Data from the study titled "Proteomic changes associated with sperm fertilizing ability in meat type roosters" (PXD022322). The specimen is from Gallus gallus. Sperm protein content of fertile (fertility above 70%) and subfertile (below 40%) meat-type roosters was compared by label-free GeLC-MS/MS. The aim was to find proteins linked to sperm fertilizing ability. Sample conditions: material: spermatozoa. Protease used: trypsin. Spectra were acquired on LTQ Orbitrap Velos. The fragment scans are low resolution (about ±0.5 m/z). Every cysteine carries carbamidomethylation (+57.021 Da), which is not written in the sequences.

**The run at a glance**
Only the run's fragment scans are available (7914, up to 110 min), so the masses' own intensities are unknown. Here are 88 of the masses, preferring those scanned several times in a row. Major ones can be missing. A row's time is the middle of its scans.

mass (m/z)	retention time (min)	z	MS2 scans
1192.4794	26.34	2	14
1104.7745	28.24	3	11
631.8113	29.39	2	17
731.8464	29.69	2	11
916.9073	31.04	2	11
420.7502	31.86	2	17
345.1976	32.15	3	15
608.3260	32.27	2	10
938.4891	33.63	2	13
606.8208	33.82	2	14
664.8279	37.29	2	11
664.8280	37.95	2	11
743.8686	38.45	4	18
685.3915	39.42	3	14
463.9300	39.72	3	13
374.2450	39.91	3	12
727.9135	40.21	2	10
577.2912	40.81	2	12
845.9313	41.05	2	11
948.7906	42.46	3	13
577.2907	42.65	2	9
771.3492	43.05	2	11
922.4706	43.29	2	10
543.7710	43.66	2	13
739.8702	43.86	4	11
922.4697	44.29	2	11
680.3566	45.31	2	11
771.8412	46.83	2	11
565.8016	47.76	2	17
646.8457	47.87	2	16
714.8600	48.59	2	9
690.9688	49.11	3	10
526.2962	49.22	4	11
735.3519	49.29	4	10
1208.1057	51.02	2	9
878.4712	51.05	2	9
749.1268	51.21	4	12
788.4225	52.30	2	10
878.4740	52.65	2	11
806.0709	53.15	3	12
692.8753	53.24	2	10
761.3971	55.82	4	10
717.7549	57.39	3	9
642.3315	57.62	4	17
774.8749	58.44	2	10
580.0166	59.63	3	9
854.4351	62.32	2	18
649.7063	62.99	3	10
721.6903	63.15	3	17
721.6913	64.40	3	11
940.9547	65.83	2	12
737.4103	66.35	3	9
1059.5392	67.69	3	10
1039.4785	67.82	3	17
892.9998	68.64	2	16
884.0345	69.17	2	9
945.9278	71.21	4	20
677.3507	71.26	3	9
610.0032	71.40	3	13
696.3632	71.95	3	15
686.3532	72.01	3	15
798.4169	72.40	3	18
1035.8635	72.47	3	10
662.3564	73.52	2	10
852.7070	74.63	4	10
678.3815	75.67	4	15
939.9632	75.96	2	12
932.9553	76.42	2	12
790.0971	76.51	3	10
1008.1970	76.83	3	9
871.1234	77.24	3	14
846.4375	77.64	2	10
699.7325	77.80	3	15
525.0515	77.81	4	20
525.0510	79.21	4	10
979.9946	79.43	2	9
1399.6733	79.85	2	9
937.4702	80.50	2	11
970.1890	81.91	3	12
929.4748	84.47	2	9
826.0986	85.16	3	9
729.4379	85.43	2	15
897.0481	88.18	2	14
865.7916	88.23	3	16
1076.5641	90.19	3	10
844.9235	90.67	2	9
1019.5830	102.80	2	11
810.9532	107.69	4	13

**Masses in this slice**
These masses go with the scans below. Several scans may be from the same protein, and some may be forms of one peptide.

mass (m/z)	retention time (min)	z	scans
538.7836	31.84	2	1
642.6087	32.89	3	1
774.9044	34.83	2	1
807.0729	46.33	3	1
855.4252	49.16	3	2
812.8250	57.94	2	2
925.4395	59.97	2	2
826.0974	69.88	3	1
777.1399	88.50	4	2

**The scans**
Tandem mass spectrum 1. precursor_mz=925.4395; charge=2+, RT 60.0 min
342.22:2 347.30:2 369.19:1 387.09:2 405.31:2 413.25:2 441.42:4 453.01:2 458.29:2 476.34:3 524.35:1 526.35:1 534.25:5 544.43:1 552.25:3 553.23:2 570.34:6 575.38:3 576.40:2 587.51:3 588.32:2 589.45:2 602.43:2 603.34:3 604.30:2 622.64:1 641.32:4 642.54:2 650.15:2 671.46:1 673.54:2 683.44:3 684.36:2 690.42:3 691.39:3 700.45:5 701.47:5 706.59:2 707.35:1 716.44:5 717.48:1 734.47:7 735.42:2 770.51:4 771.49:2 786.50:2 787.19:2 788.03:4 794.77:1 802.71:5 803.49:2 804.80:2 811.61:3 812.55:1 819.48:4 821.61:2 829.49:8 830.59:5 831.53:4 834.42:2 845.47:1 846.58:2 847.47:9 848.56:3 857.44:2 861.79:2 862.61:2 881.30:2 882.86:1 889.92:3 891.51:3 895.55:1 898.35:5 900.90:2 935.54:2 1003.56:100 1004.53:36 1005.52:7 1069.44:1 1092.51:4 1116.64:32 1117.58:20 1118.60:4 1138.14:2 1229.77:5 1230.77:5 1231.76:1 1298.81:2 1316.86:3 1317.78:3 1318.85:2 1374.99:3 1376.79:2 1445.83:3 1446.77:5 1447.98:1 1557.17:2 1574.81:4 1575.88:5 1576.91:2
Explained peaks:
- 347.30: y3 +AEK
- 476.34: y4 +E
- 575.38: y5 +V
- 690.42: y6 +D
- 1003.56: y9 +SPE
- 1116.64: y10 +L
- 1229.77: y11 +L
- 1316.86: y12 +S
- 1445.83: y13 +E
- 534.25: b4
- 734.47: b6 +SL
- 847.47: b7 +L
- 458.29: y4-H2O
- 603.34: b5-H2O
- 716.44: b6-H2O
- 829.49: b7-H2O
- 735.42: b6 13C
- 848.56: b7 13C
- 1004.53: y9 13C
- 1117.58: y10 13C
- 1230.77: y11 13C
- 1317.78: y12 13C
Call: FQEESLLSPEDVEAEK
Chance of being right: 0.99

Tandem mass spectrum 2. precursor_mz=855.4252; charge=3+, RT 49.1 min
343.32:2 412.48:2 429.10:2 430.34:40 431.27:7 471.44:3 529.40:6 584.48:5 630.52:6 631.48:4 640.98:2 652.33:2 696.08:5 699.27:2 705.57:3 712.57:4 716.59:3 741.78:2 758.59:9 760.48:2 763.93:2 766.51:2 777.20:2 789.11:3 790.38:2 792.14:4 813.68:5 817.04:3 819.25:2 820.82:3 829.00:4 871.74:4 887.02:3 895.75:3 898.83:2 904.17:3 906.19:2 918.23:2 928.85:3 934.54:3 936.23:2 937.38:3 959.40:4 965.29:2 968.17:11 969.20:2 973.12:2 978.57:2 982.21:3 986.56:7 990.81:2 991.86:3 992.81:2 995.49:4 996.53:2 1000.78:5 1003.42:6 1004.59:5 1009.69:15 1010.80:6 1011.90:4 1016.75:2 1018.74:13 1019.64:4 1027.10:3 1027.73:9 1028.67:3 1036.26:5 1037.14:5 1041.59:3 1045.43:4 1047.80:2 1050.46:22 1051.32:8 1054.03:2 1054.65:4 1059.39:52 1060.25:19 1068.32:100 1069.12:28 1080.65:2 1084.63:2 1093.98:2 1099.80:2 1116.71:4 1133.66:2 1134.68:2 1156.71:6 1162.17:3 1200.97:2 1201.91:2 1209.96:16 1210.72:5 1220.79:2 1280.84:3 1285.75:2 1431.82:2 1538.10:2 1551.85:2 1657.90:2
Explained peaks:
- 430.34: y4
- 529.40: y5 +V
- 630.52: y6 +T
- 758.59: y7 +Q
- 871.74: y8 +L
- 1133.66: y10 +M[Oxidation]D
- 1280.84: y11 +M[Oxidation]
- 640.98: y11 2+
- 819.25: y14 2+ +VEQ
- 1047.80: y18 2+
- 471.44: b4
- 584.48: b5 +I
- 712.57: b6 +Q
- 813.68: b7 +T
- 1027.73: b9 +DV
- 1156.71: b10 +E
- 1431.82: b12 +QM[Oxidation]
- 716.59: b12 2+
- 904.17: b15 2+ +M[Oxidation]DL
- 968.17: b16 2+ +Q
- 1018.74: b17 2+ +T
- 1068.32: b18 2+ +V
- 1209.96: b21 2+ +PSV
- 1059.39: b18-H2O 2+
- 1009.69: b9-H2O or b17-H2O 2+
- 431.27: y4 13C
- 1028.67: b9 13C
Call: NKVEIQTDVEQM[Oxidation]M[Oxidation]DLQTVPSVK
Chance of being right: 0.99

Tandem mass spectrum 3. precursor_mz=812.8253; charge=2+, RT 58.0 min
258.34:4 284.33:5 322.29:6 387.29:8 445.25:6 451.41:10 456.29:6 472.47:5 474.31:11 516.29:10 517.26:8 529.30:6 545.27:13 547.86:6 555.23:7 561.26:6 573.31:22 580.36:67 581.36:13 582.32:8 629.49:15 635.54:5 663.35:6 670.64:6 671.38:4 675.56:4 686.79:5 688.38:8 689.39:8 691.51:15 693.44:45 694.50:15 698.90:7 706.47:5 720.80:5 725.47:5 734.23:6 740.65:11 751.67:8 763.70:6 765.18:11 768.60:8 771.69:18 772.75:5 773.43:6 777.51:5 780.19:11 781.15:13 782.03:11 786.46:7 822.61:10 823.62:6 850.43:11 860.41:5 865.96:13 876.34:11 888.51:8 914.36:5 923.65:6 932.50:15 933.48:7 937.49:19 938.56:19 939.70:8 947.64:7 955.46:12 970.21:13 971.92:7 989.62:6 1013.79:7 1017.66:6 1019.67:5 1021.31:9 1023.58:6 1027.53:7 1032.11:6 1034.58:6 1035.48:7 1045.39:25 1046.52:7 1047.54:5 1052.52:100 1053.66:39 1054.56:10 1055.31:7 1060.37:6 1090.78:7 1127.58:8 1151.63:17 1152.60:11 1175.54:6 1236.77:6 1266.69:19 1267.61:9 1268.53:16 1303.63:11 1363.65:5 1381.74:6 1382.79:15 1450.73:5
Explained peaks:
- 322.29: y2 +M[Oxidation]R
- 451.41: y3 +E
- 580.36: y4 +E
- 693.44: y5 +I
- 822.61: y6 +E
- 937.49: y7 +D
- 1052.52: y8 +D
- 1151.63: y9 +V
- 1266.69: y10 +D
- 1381.74: y11 +D
- 691.51: y11 2+
- 474.31: b4
- 573.31: b5 +V
- 688.38: b6 +D
- 932.50: b8 +DE
- 1045.39: b9 +I
- 1303.63: b11 +EE
- 1450.73: b12 +M[Oxidation]
- 1034.58: y8-H2O
- 1035.48: y8-NH3
- 1363.65: y11-H2O
- 456.29: b4-H2O
- 555.23: b5-H2O
- 914.36: b8-H2O
- 1027.53: b9-H2O
- 545.27: a5
- 581.36: y4 13C
- 694.50: y5 13C
- 823.62: y6 13C
- 933.48: b8 13C
- 1046.52: b9 13C
- 1053.66: y8 13C
- 1152.60: y9 13C
- 1267.61: y10 13C
Call: GWDDVDDEIEEM[Oxidation]R
Chance of being right: 0.99

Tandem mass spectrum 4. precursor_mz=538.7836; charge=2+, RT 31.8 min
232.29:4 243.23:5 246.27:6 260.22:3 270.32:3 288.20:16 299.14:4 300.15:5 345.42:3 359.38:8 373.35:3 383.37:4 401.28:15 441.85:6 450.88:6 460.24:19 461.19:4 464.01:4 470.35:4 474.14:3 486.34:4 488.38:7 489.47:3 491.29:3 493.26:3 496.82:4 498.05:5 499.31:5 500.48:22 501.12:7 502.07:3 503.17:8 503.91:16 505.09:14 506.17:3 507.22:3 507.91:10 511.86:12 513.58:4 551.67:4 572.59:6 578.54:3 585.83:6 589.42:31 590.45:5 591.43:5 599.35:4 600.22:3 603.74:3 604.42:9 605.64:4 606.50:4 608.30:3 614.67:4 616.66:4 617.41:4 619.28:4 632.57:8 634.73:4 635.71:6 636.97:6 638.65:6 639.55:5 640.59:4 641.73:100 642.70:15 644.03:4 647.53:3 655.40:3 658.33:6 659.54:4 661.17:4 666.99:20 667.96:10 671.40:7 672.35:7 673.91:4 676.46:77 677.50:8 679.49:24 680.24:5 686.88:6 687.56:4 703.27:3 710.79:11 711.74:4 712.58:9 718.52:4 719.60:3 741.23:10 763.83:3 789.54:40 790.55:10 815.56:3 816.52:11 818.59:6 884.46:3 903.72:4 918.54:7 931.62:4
Explained peaks:
- 246.27: y2 +AR
- 359.38: y3 +I
- 589.42: y5 +ET
- 676.46: y6 +S
- 789.54: y7 +L
- 918.54: y8 +E
- 288.20: b3 +TGE
- 401.28: b4 +L
- 617.41: b6 +SE
- 383.37: b4-H2O
- 470.35: b5-H2O
- 599.35: b6-H2O
- 260.22: a3
- 590.45: y5 13C
- 677.50: y6 13C
- 790.55: y7 13C
Call: TGELSETIAR
Chance of being right: 0.99

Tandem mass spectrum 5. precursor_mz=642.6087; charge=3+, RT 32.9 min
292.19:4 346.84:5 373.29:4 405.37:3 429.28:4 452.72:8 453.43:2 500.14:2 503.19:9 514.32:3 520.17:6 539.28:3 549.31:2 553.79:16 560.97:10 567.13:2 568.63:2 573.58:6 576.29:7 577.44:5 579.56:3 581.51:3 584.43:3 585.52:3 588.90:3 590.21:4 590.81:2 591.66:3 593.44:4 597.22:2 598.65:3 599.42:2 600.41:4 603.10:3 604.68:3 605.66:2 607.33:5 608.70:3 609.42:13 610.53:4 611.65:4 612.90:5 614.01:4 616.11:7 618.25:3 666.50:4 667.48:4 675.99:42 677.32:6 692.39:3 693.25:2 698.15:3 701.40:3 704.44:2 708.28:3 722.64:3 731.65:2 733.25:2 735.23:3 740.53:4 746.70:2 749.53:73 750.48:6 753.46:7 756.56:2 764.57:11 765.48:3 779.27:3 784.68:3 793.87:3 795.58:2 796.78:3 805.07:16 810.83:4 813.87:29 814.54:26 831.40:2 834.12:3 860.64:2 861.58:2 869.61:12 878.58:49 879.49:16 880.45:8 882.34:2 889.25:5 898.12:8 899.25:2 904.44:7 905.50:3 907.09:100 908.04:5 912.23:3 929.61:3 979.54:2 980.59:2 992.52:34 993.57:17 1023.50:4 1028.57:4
Explained peaks:
- 692.39: y5
- 904.44: y7 +PD
- 503.19: y8 2+ +T
- 553.79: y9 2+ +T
- 675.99: y11 2+ +DE
- 749.53: y12 2+ +F
- 813.87: y13 2+ +E
- 878.58: y14 2+ +E
- 907.09: y15 2+ +G
- 429.28: b4
- 576.29: b5 +F
- 805.07: y13-H2O 2+
- 869.61: y14-H2O 2+
- 905.50: y7 13C
Call: LGEEFDETTPDDRNCK
Chance of being right: 0.99

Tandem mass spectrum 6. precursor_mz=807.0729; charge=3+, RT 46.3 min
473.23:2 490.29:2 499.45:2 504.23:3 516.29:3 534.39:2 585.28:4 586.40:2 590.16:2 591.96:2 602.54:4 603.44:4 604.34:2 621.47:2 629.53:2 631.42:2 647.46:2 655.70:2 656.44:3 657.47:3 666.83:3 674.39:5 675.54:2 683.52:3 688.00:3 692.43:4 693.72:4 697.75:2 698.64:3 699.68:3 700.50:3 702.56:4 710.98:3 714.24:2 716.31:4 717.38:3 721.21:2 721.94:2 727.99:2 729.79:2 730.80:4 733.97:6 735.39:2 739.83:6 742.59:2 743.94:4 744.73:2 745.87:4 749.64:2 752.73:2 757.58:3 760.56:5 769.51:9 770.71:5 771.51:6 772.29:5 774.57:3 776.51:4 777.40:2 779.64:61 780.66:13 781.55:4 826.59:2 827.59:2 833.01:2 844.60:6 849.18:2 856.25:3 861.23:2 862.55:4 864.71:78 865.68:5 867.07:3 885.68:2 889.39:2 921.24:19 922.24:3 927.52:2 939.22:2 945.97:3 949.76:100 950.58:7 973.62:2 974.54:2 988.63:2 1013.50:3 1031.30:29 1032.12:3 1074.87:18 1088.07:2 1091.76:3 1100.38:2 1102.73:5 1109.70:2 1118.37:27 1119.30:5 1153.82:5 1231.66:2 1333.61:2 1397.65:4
Explained peaks:
- 602.54: y5
- 973.62: y8 +ENQ
- 1102.73: y9 +E
- 779.64: y14 2+
- 864.71: y16 2+ +LG
- 921.24: y17 2+ +L
- 949.76: y18 2+ +G
- 1031.30: y19 2+ +Y
- 1074.87: y20 2+ +S
- 1118.37: y21 2+ +S
- 769.51: y22 3+ +A
- 692.43: b7
- 862.55: b9 +LG
Call: LASSYGLLGPGATEEENQRVEAK
Chance of being right: 0.98

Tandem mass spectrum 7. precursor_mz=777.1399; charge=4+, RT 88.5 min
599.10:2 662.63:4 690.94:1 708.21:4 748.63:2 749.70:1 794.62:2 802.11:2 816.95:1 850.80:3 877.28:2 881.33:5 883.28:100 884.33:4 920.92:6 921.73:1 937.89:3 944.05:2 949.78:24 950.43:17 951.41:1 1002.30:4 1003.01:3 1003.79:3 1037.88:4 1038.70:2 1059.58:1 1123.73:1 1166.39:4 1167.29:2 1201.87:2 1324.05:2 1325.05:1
Explained peaks:
- 1166.39: y22 2+
- 1201.87: y23 2+ +A
- 949.78: y27 3+
- 1003.01: y28 3+ +C
Call: VCSLPFASGLAELGAHWIHGPSEGNPVFR
Chance of being right: 0.99

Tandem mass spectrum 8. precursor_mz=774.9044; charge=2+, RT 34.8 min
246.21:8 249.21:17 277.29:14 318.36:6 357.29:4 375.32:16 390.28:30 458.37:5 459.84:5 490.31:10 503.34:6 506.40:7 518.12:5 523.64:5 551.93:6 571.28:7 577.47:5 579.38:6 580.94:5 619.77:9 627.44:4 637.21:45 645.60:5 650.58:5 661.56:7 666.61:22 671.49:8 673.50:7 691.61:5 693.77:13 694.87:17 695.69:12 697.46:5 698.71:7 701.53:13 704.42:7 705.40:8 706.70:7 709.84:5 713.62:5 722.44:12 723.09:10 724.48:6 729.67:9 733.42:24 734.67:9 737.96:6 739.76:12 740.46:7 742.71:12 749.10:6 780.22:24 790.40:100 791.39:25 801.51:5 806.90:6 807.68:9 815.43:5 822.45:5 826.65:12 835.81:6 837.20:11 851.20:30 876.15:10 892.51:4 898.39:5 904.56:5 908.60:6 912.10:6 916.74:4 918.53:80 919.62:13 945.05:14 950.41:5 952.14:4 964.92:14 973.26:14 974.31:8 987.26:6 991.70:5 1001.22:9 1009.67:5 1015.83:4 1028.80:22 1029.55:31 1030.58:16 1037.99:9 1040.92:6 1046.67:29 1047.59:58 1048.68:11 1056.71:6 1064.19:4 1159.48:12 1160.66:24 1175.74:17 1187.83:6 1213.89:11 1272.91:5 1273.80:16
Explained peaks:
- 246.21: y2 +AR
- 375.32: y3 +E
- 490.31: y4 +D
- 733.42: y6 +NE
- 790.40: y7 +G
- 918.53: y8 +K
- 459.84: y8 2+
- 1046.67: y9 +Q
- 637.21: y11 2+ +LI
- 277.29: b2 +YL
- 390.28: b3 +L
- 503.34: b4 +I
- 357.29: y3-H2O
- 1029.55: y9-NH3
- 249.21: a2
- 791.39: y7 13C
- 919.62: y8 13C
- 1030.58: y9-NH3 13C
Call: YLLIQKGNEDEAR
Chance of being right: 0.99

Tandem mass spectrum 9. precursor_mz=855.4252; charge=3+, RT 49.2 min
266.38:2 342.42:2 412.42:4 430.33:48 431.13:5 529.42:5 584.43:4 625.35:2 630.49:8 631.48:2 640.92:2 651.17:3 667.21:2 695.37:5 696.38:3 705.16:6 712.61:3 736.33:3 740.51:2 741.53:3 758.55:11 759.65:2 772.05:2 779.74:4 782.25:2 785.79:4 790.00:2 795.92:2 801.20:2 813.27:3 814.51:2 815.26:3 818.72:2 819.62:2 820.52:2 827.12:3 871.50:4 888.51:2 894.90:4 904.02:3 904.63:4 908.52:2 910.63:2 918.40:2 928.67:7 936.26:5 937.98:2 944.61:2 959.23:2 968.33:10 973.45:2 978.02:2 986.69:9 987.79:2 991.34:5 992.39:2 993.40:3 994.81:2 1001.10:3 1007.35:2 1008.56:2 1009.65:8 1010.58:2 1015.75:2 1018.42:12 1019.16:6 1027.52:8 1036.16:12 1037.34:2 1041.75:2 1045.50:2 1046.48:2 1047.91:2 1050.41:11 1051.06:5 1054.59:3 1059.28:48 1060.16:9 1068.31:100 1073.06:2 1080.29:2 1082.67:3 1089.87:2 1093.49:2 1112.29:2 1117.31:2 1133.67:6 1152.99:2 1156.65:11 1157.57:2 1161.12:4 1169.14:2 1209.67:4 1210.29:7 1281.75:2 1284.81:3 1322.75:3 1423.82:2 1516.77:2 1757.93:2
Same precursor as scan 2 and at about the same time. Recurring here: that scan's b18 2+, b21 2+, y4, y5, y6, y7, y10 and y11 2+.
Explained peaks:
- 430.33: y4
- 529.42: y5 +V
- 630.49: y6 +T
- 758.55: y7 +Q
- 986.69: y9 +DL
- 1133.67: y10 +M[Oxidation]
- 640.92: y11 2+ +M[Oxidation]
- 705.16: y12 2+ +Q
- 1112.29: y19 2+
- 584.43: b5
- 712.61: b6 +Q
- 928.67: b8 +TD
- 1027.52: b9 +V
- 1156.65: b10 +E
- 1284.81: b11 +Q
- 790.00: b13 2+ +M[Oxidation]M[Oxidation]
- 904.02: b15 2+ +DL
- 968.33: b16 2+ +Q
- 1018.42: b17 2+ +T
- 1068.31: b18 2+ +V
- 1209.67: b21 2+ +PSV
- 412.42: y4-H2O
- 741.53: y7-NH3
- 1059.28: b18-H2O 2+
- 1009.65: b9-H2O or b17-H2O 2+
- 431.13: y4 13C
- 631.48: y6 13C
- 759.65: y7 13C
- 987.79: y9 13C
- 1157.57: b10 13C
Call: NKVEIQTDVEQM[Oxidation]M[Oxidation]DLQTVPSVK
Chance of being right: 0.99

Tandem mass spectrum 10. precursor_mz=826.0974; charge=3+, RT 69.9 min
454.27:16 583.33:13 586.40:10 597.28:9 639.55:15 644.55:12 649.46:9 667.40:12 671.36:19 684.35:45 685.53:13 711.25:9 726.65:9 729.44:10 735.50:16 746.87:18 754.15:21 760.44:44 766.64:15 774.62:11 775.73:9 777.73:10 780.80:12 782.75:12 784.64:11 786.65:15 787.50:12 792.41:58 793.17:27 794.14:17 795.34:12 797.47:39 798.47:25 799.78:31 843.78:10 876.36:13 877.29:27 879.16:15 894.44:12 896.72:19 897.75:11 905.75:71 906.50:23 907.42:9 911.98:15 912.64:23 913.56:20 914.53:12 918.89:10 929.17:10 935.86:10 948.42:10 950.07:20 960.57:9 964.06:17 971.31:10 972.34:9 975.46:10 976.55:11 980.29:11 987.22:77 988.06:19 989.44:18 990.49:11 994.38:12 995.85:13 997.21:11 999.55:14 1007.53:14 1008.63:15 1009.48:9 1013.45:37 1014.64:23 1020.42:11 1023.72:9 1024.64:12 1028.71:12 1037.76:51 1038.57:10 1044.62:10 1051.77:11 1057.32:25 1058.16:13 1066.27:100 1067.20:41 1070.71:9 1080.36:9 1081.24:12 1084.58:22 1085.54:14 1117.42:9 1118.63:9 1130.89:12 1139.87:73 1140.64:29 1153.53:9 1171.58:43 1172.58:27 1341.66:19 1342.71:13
Explained peaks:
- 454.27: y4
- 583.33: y5 +E
- 684.35: y6 +T
- 797.47: y7 +L
- 1013.45: y9 +TD
- 1084.58: y10 +A
- 1171.58: y11 +S
- 1341.66: y13 +GL
- 671.36: y13 2+
- 735.50: y14 2+ +K
- 877.29: y17 2+ +GLL
- 905.75: y18 2+ +G
- 987.22: y19 2+ +Y
- 1037.76: y20 2+ +T
- 1066.27: y21 2+ +G
- 1139.87: y22 2+ +F
- 760.44: y22 3+
- 894.44: b9
- 1007.53: b10 +L
- 1153.53: y11-H2O
- 792.41: y15 2+ or y23 3+
- 685.53: y6 13C
- 798.47: y7 13C
- 1014.64: y9 13C
- 1085.54: y10 13C
- 1172.58: y11 13C
- 1342.71: y13 13C
Call: TPFGTYGGLLKGLSATDLTEHAAR
Chance of being right: 0.99

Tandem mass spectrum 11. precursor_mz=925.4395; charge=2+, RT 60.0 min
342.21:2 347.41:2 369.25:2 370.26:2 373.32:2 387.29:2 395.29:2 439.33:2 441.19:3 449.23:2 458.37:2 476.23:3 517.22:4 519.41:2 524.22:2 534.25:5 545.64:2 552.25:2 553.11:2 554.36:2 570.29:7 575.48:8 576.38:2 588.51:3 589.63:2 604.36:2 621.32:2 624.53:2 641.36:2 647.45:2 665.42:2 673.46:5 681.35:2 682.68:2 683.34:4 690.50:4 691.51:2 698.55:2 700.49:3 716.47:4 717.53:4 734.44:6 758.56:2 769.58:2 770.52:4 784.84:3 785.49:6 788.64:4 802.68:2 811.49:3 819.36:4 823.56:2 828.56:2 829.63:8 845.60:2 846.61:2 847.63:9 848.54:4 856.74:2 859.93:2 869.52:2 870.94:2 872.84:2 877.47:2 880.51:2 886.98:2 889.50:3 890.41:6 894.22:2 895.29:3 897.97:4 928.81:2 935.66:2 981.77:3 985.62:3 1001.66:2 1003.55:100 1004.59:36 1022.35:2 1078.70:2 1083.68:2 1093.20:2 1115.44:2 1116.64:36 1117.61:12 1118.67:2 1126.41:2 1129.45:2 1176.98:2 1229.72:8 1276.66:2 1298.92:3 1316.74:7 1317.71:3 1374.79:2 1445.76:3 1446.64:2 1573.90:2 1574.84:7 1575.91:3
The same precursor as scan 1 and at about the same time. Shared peaks include that scan's y4, y5, y6, y9, y10, y11, y12 and y13.
Explained peaks:
- 347.41: y3 +AEK
- 476.23: y4 +E
- 575.48: y5 +V
- 690.50: y6 +D
- 1003.55: y9 +SPE
- 1116.64: y10 +L
- 1229.72: y11 +L
- 1316.74: y12 +S
- 1445.76: y13 +E
- 534.25: b4
- 621.32: b5 +S
- 734.44: b6 +L
- 847.63: b7 +L
- 458.37: y4-H2O
- 673.46: y6-NH3
- 985.62: y9-H2O
- 387.29: b3-H2O
- 517.22: b4-NH3
- 716.47: b6-H2O
- 829.63: b7-H2O
- 576.38: y5 13C
- 691.51: y6 13C
- 848.54: b7 13C
- 1004.59: y9 13C
- 1117.61: y10 13C
- 1317.71: y12 13C
- 1446.64: y13 13C
Call: FQEESLLSPEDVEAEK
Chance of being right: 0.98

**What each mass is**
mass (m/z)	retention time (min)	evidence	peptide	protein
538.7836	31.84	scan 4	TGELSETIAR	SPAG17
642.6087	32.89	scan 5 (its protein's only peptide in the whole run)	LGEEFDETTPDDRNCK	FABP7 (rests on one peptide)
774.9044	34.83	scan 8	YLLIQKGNEDEAR	SLC2A5
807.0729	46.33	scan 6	LASSYGLLGPGATEEENQRVEAK	PAOX
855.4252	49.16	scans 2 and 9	NKVEIQTDVEQM[Oxidation]M[Oxidation]DLQTVPSVK	SLC2A5
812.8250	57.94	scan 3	GWDDVDDEIEEM[Oxidation]R	SLC2A5
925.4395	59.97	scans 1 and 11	FQEESLLSPEDVEAEK	SPAG17
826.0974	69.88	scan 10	TPFGTYGGLLKGLSATDLTEHAAR	ACAA2
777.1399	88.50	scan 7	VCSLPFASGLAELGAHWIHGPSEGNPVFR	PAOX

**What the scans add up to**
- Scans 1, 4 and 11: 2 peptides of Sperm associated antigen 17 (SPAG17, A0A8V0ZU97). These scans cover residues 280-295 and 1504-1513 of its 2228 residues.
- Scans 2, 3, 8 and 9: 3 peptides of Solute carrier family 2, facilitated glucose transporter member 5 (SLC2A5, F1NVV4). These scans cover residues 227-239, 247-259 and 487-508 of its 519 residues.
- Scans 6 and 7: 2 peptides of Peroxisomal N(1)-acetyl-spermine/spermidine oxidase (PAOX, A0A8V0ZQU7). These scans cover residues 45-96 of its 542 residues.